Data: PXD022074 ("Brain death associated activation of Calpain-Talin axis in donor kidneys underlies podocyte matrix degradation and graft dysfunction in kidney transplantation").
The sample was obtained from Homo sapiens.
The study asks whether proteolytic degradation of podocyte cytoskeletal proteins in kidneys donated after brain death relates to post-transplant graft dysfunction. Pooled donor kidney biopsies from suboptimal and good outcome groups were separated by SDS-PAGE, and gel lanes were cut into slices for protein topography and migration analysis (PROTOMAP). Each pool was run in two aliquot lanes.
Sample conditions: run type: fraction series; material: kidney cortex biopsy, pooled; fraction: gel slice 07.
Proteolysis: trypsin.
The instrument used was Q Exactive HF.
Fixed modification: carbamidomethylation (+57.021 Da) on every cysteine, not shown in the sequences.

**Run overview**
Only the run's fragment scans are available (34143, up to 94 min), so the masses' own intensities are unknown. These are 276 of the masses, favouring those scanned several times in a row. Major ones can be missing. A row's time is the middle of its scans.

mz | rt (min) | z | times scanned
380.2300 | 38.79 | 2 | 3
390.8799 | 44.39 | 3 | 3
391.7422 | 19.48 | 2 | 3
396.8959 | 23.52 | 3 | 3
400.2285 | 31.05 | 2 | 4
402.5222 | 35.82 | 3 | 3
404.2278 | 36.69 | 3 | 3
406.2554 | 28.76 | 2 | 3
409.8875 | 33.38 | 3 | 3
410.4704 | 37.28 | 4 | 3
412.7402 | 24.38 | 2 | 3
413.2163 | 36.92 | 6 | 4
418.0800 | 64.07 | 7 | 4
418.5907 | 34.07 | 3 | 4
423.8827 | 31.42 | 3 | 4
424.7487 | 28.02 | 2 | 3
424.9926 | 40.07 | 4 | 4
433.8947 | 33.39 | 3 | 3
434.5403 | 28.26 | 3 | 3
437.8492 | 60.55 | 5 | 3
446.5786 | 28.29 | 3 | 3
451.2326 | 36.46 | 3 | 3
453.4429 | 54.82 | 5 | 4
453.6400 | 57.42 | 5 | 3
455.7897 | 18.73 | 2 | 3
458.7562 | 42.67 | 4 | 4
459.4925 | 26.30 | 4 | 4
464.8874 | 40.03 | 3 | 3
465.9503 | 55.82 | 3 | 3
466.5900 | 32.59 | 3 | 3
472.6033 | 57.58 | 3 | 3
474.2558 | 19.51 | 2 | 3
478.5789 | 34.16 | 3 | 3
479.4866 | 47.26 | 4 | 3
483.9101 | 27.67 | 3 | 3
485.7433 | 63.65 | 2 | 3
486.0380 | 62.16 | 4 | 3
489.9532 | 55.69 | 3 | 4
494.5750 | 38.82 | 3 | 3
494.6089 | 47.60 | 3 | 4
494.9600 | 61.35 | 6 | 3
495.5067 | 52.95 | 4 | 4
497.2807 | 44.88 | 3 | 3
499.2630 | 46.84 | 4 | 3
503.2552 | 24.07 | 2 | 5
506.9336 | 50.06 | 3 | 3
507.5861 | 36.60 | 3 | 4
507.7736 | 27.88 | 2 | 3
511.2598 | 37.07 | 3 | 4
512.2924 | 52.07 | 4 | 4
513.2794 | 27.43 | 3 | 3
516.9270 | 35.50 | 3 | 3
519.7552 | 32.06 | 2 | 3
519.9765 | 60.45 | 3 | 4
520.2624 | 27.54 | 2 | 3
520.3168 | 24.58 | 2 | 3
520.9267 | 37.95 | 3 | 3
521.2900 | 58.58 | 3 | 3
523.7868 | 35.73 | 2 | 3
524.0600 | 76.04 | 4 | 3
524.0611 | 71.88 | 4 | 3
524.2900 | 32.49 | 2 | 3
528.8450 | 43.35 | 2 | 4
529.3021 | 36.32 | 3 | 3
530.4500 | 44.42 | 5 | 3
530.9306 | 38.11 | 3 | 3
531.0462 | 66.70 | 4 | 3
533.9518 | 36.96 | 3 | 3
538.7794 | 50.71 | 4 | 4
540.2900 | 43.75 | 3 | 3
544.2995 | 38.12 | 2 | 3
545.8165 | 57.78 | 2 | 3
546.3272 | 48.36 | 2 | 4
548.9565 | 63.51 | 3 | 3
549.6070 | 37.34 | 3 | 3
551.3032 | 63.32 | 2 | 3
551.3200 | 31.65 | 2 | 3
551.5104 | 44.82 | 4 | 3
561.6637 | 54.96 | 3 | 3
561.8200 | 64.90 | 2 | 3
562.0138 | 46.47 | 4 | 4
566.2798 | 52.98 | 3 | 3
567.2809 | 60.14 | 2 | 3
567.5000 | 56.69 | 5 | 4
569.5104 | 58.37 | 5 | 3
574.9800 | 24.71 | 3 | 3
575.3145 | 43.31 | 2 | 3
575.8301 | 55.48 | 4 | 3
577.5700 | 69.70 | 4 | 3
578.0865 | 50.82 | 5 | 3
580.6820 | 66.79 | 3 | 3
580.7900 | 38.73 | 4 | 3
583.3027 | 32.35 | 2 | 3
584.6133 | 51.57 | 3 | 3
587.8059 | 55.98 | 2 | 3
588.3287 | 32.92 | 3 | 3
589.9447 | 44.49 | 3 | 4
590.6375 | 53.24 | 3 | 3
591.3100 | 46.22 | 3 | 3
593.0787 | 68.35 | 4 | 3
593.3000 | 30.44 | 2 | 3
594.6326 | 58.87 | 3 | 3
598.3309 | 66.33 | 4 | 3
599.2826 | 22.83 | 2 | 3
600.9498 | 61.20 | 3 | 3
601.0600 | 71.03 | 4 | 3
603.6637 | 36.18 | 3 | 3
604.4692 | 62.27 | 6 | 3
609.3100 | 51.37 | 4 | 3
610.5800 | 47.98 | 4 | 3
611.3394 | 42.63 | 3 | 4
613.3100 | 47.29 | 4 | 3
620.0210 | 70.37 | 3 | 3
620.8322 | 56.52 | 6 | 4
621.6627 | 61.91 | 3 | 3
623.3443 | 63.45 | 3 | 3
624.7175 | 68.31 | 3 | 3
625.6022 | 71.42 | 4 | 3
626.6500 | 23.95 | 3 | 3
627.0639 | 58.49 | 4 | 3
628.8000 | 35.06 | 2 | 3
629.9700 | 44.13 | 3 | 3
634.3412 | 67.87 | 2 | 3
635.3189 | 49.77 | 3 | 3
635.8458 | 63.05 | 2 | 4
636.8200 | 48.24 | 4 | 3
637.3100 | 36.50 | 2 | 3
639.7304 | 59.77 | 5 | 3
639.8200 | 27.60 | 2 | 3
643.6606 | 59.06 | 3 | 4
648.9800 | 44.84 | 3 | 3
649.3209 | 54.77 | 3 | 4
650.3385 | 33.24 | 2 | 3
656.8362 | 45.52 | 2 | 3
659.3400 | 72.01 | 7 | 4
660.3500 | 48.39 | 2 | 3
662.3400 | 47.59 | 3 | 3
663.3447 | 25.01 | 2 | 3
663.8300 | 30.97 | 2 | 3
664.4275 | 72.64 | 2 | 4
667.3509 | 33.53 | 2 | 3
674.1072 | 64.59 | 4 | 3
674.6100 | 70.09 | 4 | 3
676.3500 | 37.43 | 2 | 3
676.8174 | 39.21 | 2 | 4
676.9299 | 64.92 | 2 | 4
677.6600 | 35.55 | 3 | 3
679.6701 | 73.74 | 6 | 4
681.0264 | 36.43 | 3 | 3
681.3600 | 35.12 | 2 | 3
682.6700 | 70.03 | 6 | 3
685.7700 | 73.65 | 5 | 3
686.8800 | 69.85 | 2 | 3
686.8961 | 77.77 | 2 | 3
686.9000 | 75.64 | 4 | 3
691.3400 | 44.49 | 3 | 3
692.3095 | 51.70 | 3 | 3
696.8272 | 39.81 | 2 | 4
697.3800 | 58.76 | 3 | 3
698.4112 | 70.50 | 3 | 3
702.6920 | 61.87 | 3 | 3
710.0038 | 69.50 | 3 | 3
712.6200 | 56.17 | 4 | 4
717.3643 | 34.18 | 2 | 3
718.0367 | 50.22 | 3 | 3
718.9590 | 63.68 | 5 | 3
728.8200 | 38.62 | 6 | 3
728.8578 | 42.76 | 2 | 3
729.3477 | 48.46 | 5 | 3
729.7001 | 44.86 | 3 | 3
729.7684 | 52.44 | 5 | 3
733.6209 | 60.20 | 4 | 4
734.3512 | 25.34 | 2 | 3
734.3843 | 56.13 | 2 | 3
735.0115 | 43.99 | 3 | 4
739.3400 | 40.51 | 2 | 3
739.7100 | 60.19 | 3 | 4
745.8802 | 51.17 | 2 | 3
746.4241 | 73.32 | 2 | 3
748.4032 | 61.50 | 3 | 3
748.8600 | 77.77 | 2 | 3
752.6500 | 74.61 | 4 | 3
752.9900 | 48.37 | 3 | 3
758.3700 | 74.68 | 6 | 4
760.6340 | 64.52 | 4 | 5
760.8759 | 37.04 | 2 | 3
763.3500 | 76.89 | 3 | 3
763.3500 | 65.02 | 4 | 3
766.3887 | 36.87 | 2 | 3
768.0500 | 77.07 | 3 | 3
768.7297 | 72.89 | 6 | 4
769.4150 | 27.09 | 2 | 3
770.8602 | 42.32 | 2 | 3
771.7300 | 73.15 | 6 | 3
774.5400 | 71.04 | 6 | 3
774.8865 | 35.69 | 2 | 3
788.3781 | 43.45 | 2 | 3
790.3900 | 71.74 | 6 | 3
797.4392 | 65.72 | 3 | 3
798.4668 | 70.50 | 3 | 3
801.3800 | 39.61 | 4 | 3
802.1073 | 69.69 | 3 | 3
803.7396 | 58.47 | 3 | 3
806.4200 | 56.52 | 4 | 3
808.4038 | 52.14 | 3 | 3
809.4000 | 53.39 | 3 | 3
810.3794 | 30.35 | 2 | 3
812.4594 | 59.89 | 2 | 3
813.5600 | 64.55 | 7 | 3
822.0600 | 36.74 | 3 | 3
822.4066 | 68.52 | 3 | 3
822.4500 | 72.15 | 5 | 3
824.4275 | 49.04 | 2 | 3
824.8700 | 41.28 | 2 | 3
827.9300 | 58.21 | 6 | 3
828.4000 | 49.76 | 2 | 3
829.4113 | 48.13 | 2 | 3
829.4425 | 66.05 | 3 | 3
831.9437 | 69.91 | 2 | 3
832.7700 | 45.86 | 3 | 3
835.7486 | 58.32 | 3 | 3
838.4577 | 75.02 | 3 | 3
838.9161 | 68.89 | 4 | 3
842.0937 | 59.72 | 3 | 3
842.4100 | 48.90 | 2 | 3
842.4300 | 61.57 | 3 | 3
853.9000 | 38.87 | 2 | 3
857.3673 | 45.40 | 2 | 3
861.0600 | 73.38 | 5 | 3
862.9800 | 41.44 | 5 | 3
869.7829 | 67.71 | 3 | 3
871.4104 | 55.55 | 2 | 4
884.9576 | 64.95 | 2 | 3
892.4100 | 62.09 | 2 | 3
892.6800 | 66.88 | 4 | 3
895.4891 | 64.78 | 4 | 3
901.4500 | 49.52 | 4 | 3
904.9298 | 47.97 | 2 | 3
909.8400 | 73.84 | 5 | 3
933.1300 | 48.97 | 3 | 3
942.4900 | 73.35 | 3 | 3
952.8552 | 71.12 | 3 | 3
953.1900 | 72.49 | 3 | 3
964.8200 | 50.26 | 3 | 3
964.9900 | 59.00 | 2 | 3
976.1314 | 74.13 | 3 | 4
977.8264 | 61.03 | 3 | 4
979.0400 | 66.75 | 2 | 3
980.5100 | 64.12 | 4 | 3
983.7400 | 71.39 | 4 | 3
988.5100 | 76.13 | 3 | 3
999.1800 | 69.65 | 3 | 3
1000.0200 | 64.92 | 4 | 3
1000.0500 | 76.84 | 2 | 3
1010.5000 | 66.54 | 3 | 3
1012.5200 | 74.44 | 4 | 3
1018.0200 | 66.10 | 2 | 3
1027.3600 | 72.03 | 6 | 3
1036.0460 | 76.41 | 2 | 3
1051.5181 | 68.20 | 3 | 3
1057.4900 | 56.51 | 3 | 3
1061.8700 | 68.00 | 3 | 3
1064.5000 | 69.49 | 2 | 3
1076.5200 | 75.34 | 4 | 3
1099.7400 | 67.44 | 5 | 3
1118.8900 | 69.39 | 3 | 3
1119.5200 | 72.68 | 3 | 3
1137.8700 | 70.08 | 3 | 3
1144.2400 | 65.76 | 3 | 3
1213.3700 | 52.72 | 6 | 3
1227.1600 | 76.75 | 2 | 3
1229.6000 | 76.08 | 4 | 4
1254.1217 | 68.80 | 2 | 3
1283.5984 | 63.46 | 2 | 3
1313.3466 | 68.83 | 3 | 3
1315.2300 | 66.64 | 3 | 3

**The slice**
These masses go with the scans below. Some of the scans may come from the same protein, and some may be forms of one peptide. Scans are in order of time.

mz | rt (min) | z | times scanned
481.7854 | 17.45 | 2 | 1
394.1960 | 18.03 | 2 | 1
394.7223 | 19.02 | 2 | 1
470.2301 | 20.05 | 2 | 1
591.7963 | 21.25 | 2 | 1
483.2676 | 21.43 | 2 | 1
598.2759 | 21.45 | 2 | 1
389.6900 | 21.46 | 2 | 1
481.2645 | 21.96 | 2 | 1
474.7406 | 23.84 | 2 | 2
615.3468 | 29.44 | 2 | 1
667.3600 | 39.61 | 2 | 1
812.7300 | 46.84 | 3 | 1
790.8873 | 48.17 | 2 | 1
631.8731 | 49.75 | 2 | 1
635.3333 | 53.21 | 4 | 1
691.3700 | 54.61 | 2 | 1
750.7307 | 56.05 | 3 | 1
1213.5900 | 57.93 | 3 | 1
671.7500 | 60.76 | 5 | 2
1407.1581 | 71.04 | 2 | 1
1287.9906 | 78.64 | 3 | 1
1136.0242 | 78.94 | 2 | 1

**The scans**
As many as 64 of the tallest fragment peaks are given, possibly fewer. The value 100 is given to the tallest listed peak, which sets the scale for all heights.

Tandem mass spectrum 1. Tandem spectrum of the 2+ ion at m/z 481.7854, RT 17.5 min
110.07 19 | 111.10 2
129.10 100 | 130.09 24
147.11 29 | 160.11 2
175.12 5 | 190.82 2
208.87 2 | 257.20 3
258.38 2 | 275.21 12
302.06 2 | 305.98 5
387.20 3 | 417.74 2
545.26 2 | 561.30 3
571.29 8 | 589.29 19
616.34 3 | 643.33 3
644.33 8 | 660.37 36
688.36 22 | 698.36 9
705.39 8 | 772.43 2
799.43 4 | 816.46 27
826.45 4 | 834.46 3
Fragment assignments: 147.11 y1, 275.21 y2, 387.20 b3, 589.29 b5, 688.36 b6, 816.46 b7, 129.10 y1-H2O, 130.09 y1-NH3, 257.20 y2-H2O, 571.29 b5-H2O, 799.43 b7-NH3, 561.30 a5, 660.37 a6
Candidate sequences:
* RTETTVKK | 95%
From: Catenin delta-1 (CTNND1, O60716)

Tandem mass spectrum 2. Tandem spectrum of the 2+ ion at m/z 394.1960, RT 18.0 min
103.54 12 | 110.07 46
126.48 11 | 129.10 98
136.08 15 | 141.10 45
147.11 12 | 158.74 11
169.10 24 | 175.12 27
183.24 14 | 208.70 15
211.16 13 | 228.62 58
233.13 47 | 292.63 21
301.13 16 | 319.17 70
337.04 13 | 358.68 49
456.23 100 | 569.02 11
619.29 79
Fragment assignments: 175.12 y1, 319.17 y3, 456.23 y4, 228.62 y4++, 619.29 y5, 358.68 y6++, 169.10 b2, 141.10 a2, 301.13 internal YH, 110.07 imm H, 136.08 imm Y
Candidate sequences:
* APYHGSR | 99%
From: Zinc finger protein 148 (ZNF148, Q9UQR1)

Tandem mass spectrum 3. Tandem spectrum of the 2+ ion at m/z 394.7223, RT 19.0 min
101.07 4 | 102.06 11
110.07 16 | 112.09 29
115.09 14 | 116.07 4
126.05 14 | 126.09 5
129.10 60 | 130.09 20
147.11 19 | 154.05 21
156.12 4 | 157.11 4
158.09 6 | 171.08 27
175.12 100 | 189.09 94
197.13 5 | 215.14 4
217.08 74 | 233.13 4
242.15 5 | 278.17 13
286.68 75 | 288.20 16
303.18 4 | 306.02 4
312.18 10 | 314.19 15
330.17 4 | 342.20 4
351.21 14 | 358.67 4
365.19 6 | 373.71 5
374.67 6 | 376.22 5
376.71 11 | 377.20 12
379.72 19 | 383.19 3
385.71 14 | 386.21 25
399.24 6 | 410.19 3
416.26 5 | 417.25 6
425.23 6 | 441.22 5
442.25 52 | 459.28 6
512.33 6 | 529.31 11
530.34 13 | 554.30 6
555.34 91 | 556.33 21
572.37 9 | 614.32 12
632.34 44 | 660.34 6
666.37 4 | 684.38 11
Fragment assignments: 175.12 y1, 459.28 y4, 286.68 y5++, 217.08 b2, 330.17 b3, 614.32 b6, 157.11 y1-H2O, 158.09 y1-NH3, 314.19 y2-NH3, 442.25 y4-NH3, 555.34 y5-NH3, 278.17 y5-NH3++, 383.19 b4-H2O, 189.09 a2, 385.71 parent-H2O++, 386.21 parent-NH3++, 242.15 internal LAG, 112.09 imm R-NH3
Candidate sequences:
* TDLAGRR | 60%
From: Intraflagellar transport protein 27 homolog (IFT27, Q9BW83), if the peptide is right

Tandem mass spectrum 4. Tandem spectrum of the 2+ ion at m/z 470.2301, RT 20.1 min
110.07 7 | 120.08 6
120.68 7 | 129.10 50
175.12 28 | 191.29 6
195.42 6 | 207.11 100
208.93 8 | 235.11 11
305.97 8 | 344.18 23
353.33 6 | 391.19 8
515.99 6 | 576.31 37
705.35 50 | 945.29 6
Fragment assignments: 175.12 y1, 391.19 y3, 576.31 y5, 705.35 y6, 235.11 b2, 344.18 y6-H2O++, 207.11 a2, 120.08 imm F
Candidate sequences:
* SFEGKTDR | 98%
From: Insulin-degrading enzyme (IDE, P14735)

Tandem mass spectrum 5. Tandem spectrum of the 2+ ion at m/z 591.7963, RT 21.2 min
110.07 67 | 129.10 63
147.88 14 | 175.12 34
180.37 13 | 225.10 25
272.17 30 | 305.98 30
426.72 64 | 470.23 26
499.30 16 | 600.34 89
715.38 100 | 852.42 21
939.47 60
Fragment assignments: 175.12 y1, 272.17 y2, 499.30 y4, 600.34 y5, 715.38 y6, 852.42 y7, 426.72 y7++, 939.47 y8, 470.23 y8++, 225.10 internal SH, 110.07 imm H
Candidate sequences:
* GSVSHDTVQPR | 99%
From: RalBP1-associated Eps domain-containing protein 1 (REPS1, Q96D71)

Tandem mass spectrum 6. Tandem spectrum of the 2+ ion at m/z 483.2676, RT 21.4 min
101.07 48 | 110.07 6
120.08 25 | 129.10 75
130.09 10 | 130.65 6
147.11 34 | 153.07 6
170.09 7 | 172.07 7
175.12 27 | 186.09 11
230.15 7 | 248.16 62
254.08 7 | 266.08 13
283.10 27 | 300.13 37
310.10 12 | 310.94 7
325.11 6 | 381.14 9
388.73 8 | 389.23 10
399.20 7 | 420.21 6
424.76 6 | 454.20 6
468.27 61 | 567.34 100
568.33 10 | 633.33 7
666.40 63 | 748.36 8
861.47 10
Fragment assignments: 175.12 y1, 468.27 y4, 567.34 y5, 666.40 y6, 172.07 b2, 300.13 b3, 399.20 b4, 389.23 y7-NH3++, 283.10 b3-NH3, 186.09 internal GQ, 101.07 imm Q, 110.07 imm H
Candidate sequences:
* NGQVVGHVR | 99%
From: Sarcosine dehydrogenase, mitochondrial (SARDH, Q9UL12)

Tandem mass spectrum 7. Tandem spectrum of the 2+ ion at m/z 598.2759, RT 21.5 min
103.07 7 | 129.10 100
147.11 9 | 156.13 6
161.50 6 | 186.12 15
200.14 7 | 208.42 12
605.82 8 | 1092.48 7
Fragment assignments: 147.11 y1, 186.12 b2, 129.10 y1-H2O
Candidate sequences:
* KGCISVDECK | 60%
From: Zinc finger protein 626 (ZNF626, Q68DY1), if the peptide is right

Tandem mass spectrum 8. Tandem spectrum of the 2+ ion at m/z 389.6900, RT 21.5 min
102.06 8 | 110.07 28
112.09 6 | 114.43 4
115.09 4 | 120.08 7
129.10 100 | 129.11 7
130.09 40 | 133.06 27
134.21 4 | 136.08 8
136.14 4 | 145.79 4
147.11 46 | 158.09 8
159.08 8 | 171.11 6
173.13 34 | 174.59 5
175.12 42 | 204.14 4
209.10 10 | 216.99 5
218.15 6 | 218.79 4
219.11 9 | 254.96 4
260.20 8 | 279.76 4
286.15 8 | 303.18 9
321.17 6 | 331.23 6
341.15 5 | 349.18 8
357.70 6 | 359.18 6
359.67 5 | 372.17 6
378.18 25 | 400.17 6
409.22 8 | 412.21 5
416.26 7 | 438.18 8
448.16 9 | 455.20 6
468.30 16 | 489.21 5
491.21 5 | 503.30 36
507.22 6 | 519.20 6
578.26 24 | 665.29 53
Fragment assignments: 147.11 y1, 218.15 y2, 378.18 y3, 507.22 y4, 578.26 y5, 665.29 y6, 129.10 y1-H2O, 130.09 y1-NH3, 489.21 y4-H2O, 173.13 a2, 102.06 imm E
Candidate sequences:
* LSAECAK | 90%
From: Insulin-degrading enzyme (IDE, P14735)

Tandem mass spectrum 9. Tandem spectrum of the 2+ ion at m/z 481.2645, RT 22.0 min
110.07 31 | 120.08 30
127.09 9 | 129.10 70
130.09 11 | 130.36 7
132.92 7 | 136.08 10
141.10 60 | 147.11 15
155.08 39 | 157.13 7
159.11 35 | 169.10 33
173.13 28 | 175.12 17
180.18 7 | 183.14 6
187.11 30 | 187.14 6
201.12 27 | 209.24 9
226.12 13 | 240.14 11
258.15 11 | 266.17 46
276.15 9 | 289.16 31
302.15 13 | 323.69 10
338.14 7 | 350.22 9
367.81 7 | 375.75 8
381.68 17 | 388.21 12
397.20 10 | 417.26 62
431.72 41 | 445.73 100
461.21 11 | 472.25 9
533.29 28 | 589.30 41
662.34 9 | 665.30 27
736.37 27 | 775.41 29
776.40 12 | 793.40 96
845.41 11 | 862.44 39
Fragment assignments: 147.11 y1, 276.15 y2, 533.29 y4, 662.34 y5, 775.41 y6, 388.21 y6++, 862.44 y7, 431.72 y7++, 187.11 b2, 129.10 y1-H2O, 130.09 y1-NH3, 258.15 y2-H2O, 169.10 b2-H2O, 159.11 a2
Candidate sequences:
* VSLEKEEK | 99%
From: Cell cycle progression protein 1 (CCPG1, Q9ULG6)

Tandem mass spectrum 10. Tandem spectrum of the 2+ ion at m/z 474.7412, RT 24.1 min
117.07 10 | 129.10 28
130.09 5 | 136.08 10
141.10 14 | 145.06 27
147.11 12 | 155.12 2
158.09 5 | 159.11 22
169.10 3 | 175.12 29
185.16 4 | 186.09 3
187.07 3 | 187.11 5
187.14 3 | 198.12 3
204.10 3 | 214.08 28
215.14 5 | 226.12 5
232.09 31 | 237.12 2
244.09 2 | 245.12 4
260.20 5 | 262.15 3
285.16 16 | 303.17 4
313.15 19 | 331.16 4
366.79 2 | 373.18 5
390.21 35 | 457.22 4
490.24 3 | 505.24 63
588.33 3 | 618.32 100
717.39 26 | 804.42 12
Fragment assignments: 175.12 y1, 262.15 y2, 390.21 y3, 505.24 y4, 618.32 y5, 717.39 y6, 804.42 y7, 145.06 b2, 232.09 b3, 331.16 b4, 158.09 y1-NH3, 245.12 y2-NH3, 373.18 y3-NH3, 214.08 b3-H2O, 313.15 b4-H2O, 117.07 a2, 204.10 a3, 303.17 a4, 159.11 internal SV-CO, 169.10 internal SV-H2O, 187.11 internal SV, 244.09 internal DQ
Candidate sequences:
* SGSVIDQSR | 99%
From: Uromodulin (UMOD, P07911)

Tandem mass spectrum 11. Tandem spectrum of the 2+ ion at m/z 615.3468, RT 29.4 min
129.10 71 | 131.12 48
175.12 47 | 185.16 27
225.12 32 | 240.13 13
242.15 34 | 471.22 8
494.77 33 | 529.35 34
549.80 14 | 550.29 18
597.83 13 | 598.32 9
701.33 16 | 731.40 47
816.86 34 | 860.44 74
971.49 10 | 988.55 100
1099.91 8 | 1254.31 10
Fragment assignments: 175.12 y1, 529.35 y4, 731.40 y6, 860.44 y7, 988.55 y8, 494.77 y8++, 242.15 b2, 549.80 y9-H2O++, 550.29 y9-NH3++, 225.12 b2-NH3
Candidate sequences:
* LQKESDILQR | 99%
From: Peripheral plasma membrane protein CASK (CASK, O14936)

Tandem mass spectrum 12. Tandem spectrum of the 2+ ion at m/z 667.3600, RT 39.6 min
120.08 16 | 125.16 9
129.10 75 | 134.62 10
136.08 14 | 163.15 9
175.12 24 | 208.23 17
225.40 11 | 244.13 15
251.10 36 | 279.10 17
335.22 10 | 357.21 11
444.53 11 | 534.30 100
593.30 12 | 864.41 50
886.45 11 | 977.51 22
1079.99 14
Fragment assignments: 175.12 y1, 534.30 y4, 864.41 y8, 977.51 y9, 244.13 b2, 357.21 b3, 136.08 imm Y
Candidate sequences:
* KDILGASDPYVR | 90%
From: Isoform 4 of E3 ubiquitin-protein ligase NEDD4 (NEDD4, P46934-4)

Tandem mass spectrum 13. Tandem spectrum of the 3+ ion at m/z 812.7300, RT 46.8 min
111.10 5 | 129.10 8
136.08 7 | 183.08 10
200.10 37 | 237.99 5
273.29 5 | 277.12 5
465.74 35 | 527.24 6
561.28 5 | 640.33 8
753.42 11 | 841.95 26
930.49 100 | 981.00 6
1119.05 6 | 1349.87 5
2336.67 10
Fragment assignments: 930.49 y8, 465.74 y8++, 841.95 y15++, 981.00 y17++, 1119.05 y19++, 200.10 b2, 183.08 b2-NH3, 277.12 internal FE, 640.33 internal PAKDDL, 136.08 imm Y
Candidate sequences:
* AQFEYDPAKDDLIPCKEAGIR | 60%
From: Peripheral plasma membrane protein CASK (CASK, O14936), if the peptide is right

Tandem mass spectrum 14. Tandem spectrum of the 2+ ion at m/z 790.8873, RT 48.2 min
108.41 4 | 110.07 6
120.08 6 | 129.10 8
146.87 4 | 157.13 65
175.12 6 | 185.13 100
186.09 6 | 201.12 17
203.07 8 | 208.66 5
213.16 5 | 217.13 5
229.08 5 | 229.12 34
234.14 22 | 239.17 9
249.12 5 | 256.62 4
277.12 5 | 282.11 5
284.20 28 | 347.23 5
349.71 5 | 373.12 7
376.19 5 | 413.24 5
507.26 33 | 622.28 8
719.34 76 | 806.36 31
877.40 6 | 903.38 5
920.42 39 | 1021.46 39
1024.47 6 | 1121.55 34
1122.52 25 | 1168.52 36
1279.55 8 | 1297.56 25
Fragment assignments: 234.14 y2, 347.23 y3, 507.26 y4, 622.28 y5, 719.34 y6, 806.36 y7, 920.42 y8, 1021.46 y9, 1168.52 y10, 1297.56 y11, 185.13 b2, 284.20 b3, 413.24 b4, 129.10 y1-H2O, 903.38 y8-NH3, 1279.55 y11-H2O, 157.13 a2, 201.12 internal LS, 229.12 internal VE, 249.12 internal FT, 277.12 internal EF, 373.12 internal PDC, 376.19 internal VEF, 120.08 imm F
Candidate sequences:
* ALVEFTNSPDCLSK | 99%
From: Exportin-7 (XPO7, Q9UIA9)

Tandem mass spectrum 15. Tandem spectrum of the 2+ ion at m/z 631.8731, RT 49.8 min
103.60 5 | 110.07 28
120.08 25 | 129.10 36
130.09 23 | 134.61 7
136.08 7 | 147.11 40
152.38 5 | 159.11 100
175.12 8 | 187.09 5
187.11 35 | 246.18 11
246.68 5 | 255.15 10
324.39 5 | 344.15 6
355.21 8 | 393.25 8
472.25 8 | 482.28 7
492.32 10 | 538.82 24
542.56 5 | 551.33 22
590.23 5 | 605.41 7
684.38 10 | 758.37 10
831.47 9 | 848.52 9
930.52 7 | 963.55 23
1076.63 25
Fragment assignments: 147.11 y1, 246.18 y2, 393.25 y3, 492.32 y4, 605.41 y5, 848.52 y7, 963.55 y8, 482.28 y8++, 1076.63 y9, 538.82 y9++, 187.11 b2, 129.10 y1-H2O, 130.09 y1-NH3, 159.11 a2, 344.15 internal LDD, 120.08 imm F
Candidate sequences:
* SVLDDKLVFVK | 99%
From: Anoctamin-6 (ANO6, Q4KMQ2)

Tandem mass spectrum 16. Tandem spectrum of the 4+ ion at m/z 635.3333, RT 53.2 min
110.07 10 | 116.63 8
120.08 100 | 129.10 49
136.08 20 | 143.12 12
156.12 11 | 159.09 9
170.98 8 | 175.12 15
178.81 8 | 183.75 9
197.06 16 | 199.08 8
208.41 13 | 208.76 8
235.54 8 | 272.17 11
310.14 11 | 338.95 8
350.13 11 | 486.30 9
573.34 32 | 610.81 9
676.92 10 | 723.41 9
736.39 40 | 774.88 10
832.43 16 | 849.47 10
Fragment assignments: 175.12 y1, 272.17 y2, 486.30 y4, 573.34 y5, 736.39 y6, 849.47 y7, 832.43 y14++, 350.13 b3, 110.07 imm H, 120.08 imm F, 136.08 imm Y
Candidate sequences:
* FSDLKLNGPQDHSHLLYSTIPR | 90%
From: Catenin delta-1 (CTNND1, O60716)

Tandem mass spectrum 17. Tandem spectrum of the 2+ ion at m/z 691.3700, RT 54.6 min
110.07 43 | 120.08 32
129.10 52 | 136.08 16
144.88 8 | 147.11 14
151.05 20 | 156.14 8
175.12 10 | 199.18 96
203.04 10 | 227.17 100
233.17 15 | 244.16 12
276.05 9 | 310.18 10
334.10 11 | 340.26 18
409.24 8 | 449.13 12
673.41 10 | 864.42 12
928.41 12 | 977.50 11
Fragment assignments: none
Candidate sequences: no reliable match

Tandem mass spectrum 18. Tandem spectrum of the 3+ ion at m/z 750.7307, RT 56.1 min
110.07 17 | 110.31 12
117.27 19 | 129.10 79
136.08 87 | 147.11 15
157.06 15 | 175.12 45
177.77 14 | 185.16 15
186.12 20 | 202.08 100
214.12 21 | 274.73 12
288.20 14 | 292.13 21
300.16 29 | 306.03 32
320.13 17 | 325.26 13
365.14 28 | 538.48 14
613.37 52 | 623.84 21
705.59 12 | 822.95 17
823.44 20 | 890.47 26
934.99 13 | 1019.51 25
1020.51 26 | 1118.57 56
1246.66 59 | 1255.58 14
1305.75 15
Fragment assignments: 175.12 y1, 288.20 y2, 613.37 y5, 890.47 y7, 1019.51 y8, 1118.57 y9, 1246.66 y10, 623.84 y10++, 822.95 y14++, 202.08 b2, 365.14 b3, 292.13 internal YQ, 300.16 internal LGE, 136.08 imm Y, 1020.51 y8 isotope
Candidate sequences:
* SNYQLGELVKVENYPEVIR | 99%
From: Exportin-7 (XPO7, Q9UIA9)

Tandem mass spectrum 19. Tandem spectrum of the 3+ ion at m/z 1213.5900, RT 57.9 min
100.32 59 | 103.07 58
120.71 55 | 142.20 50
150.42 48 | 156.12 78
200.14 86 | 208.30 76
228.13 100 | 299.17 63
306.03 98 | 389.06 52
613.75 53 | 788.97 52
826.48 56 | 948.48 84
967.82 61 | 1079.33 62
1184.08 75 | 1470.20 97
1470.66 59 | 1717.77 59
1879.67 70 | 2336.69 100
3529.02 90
Fragment assignments: 948.48 y16++, 1184.08 y20++, 1470.20 y25++, 228.13 b2, 299.17 b3, 200.14 a2
Candidate sequences:
* NLADATIEINTDDNLEPELKDYKCEVTSGTLR picked at isotope +1 | 60%
From: von Willebrand factor A domain-containing protein 8 (VWA8, A3KMH1), if the peptide is right

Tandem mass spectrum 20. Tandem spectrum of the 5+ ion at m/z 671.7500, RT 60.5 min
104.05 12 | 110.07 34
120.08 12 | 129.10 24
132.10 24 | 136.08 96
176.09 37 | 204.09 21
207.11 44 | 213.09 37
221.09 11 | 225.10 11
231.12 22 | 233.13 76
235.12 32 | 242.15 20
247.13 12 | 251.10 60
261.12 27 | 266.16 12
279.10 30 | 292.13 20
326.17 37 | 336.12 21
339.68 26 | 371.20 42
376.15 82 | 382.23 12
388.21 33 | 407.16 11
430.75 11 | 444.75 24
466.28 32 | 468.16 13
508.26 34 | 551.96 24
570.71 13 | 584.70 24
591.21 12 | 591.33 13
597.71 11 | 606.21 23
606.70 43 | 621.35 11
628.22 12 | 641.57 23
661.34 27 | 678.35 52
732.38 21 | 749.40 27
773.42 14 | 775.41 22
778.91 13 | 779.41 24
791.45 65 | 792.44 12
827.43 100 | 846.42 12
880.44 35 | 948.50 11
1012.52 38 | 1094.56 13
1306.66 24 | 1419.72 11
Fragment assignments: none
Candidate sequences: no reliable match

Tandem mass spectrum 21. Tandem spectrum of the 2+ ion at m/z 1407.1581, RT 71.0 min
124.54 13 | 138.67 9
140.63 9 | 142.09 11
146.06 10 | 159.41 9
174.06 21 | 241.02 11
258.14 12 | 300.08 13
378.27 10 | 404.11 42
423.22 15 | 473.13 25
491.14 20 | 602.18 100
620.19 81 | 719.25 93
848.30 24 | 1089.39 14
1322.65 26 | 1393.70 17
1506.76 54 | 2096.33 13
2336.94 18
Fragment assignments: 423.22 y3, 1322.65 y11, 1393.70 y12, 1506.76 y13, 174.06 b1, 404.11 b3, 491.14 b4, 620.19 b5, 719.25 b6, 848.30 b7, 258.14 y2-H2O, 473.13 b4-H2O, 602.18 b5-H2O, 1089.39 b10-H2O, 146.06 a1
Candidate sequences:
* (ac)-MDDSEVESTASILASVKEQEAQFEK | 90%
From: Catenin delta-1 (CTNND1, O60716)

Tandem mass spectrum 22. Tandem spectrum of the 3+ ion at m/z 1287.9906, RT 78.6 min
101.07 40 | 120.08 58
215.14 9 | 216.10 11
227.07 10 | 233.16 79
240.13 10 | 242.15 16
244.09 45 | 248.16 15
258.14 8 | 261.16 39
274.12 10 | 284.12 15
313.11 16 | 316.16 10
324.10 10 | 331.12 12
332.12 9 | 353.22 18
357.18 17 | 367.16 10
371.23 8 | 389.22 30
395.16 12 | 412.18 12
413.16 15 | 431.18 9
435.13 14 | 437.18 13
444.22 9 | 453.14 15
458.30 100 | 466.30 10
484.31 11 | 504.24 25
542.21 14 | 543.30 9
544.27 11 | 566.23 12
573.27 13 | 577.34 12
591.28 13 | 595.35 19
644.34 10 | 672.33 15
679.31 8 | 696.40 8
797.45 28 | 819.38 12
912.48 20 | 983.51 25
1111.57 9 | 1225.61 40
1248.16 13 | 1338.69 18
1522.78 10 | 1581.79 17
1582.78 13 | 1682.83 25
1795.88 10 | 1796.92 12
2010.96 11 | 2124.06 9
Fragment assignments: 248.16 y2, 458.30 y4, 595.35 y5, 696.40 y6, 797.45 y7, 912.48 y8, 983.51 y9, 1111.57 y10, 1225.61 y11, 1338.69 y12, 1581.79 y14, 1682.83 y15, 2124.06 y19, 261.16 b2, 389.22 b3, 504.24 b4, 591.28 b5, 819.38 b7, 577.34 y5-H2O, 573.27 b5-H2O, 672.33 b6-H2O, 233.16 a2, 215.14 internal TI, 216.10 internal SQ, 240.13 internal GVT-H2O, 242.15 internal LQ, 244.09 internal QD, 258.14 internal GVT, 274.12 internal CI, 313.11 internal QDS-H2O, 324.10 internal YC, 331.12 internal QDS, 357.18 internal LQD, 371.23 internal IGVT, 435.13 internal EYC-H2O, 437.18 internal YCI, 453.14 internal EYC, 566.23 internal EYCI, 101.07 imm Q, 120.08 imm F
Candidate sequences:
* FLQDSVEYCIIGVTILSQLTNEINQADTTHPLTK | 99%
From: Exportin-7 (XPO7, Q9UIA9)

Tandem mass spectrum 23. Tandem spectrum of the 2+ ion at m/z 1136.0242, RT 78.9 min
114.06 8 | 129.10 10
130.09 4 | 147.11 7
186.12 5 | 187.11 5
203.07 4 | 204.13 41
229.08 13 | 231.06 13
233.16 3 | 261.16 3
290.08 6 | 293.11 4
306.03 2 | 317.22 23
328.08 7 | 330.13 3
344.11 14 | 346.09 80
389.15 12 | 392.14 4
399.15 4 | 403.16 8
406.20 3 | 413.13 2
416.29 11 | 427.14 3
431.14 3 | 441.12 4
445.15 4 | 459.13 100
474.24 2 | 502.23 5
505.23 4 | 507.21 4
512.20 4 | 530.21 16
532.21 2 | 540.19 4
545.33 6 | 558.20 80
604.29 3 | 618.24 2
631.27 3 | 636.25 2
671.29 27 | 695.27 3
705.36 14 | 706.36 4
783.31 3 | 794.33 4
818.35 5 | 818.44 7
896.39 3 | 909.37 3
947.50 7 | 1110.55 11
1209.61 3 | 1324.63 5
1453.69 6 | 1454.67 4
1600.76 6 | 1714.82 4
Fragment assignments: 147.11 y1, 204.13 y2, 317.22 y3, 416.29 y4, 545.33 y5, 705.36 y6, 818.44 y7, 1110.55 y9, 1209.61 y10, 1324.63 y11, 1453.69 y12, 1600.76 y13, 114.06 b1, 229.08 b2, 344.11 b3, 459.13 b4, 558.20 b5, 671.29 b6, 818.35 b7, 129.10 y1-H2O, 130.09 y1-NH3, 186.12 y2-H2O, 187.11 y2-NH3, 441.12 b4-H2O, 540.19 b5-H2O, 431.14 a4, 530.21 a5, 203.07 internal DD-CO, 231.06 internal DD, 233.16 internal LF-CO, 261.16 internal LF, 290.08 internal CE, 293.11 internal YE, 330.13 internal DDV, 346.09 internal DDD, 389.15 internal CEV, 392.14 internal FED, 403.16 internal ELC, 406.20 internal YEL, 445.15 internal DDDV, 502.23 internal LCEV, 505.23 internal LFED, 507.21 internal EDVY, 532.21 internal ELCE
Candidate sequences:
* (ac)-ADDDVLFEDVYELCEVIGK | 99%
From: Peripheral plasma membrane protein CASK (CASK, O14936)

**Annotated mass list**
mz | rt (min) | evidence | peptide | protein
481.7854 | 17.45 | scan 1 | RTETTVKK | CTNND1
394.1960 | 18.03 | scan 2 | APYHGSR | ZNF148
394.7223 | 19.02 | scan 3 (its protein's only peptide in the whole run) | TDLAGRR (uncertain) | IFT27, if the peptide is right (rests on one peptide)
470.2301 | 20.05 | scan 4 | SFEGKTDR | IDE
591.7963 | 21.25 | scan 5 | GSVSHDTVQPR | REPS1
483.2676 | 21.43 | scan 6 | NGQVVGHVR | SARDH
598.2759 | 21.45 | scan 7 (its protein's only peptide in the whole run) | KGCISVDECK (uncertain) | ZNF626, if the peptide is right (rests on one peptide)
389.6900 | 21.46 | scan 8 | LSAECAK | IDE
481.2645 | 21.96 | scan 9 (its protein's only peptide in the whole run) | VSLEKEEK | CCPG1 (rests on one peptide)
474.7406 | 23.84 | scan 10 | SGSVIDQSR | UMOD
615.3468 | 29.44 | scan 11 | LQKESDILQR | CASK
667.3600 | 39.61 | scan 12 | KDILGASDPYVR | NEDD4
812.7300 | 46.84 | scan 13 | AQFEYDPAKDDLIPCKEAGIR (uncertain) | CASK, if the peptide is right
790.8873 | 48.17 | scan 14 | ALVEFTNSPDCLSK | XPO7
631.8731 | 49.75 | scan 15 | SVLDDKLVFVK | ANO6
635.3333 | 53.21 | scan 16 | FSDLKLNGPQDHSHLLYSTIPR | CTNND1
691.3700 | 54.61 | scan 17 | unlabelled | -
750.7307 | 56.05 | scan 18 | SNYQLGELVKVENYPEVIR | XPO7
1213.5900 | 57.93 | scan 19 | NLADATIEINTDDNLEPELKDYKCEVTSGTLR picked at isotope +1 (uncertain) | VWA8, if the peptide is right
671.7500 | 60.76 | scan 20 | unlabelled | -
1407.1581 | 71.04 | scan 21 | (ac)-MDDSEVESTASILASVKEQEAQFEK | CTNND1
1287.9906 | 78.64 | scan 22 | FLQDSVEYCIIGVTILSQLTNEINQADTTHPLTK | XPO7
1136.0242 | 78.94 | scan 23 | (ac)-ADDDVLFEDVYELCEVIGK | CASK

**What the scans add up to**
- Scans 1, 16 and 21: 3 peptides of Catenin delta-1 (CTNND1, O60716). These scans cover residues 1-25, 80-101 and 136-143 of its 968 residues.
- Scans 4 and 8: 2 peptides of Insulin-degrading enzyme (IDE, P14735). These scans cover residues 484-491 and 900-906 of its 1019 residues.
- Scans 11 and 23: 2 peptides of Peripheral plasma membrane protein CASK (CASK, O14936). These scans cover residues 2-20 and 875-884 of its 926 residues. Scan 13 may belong here too.
- Scans 14, 18 and 22: 3 peptides of Exportin-7 (XPO7, Q9UIA9). These scans cover residues 33-46, 140-173 and 339-357 of its 1087 residues.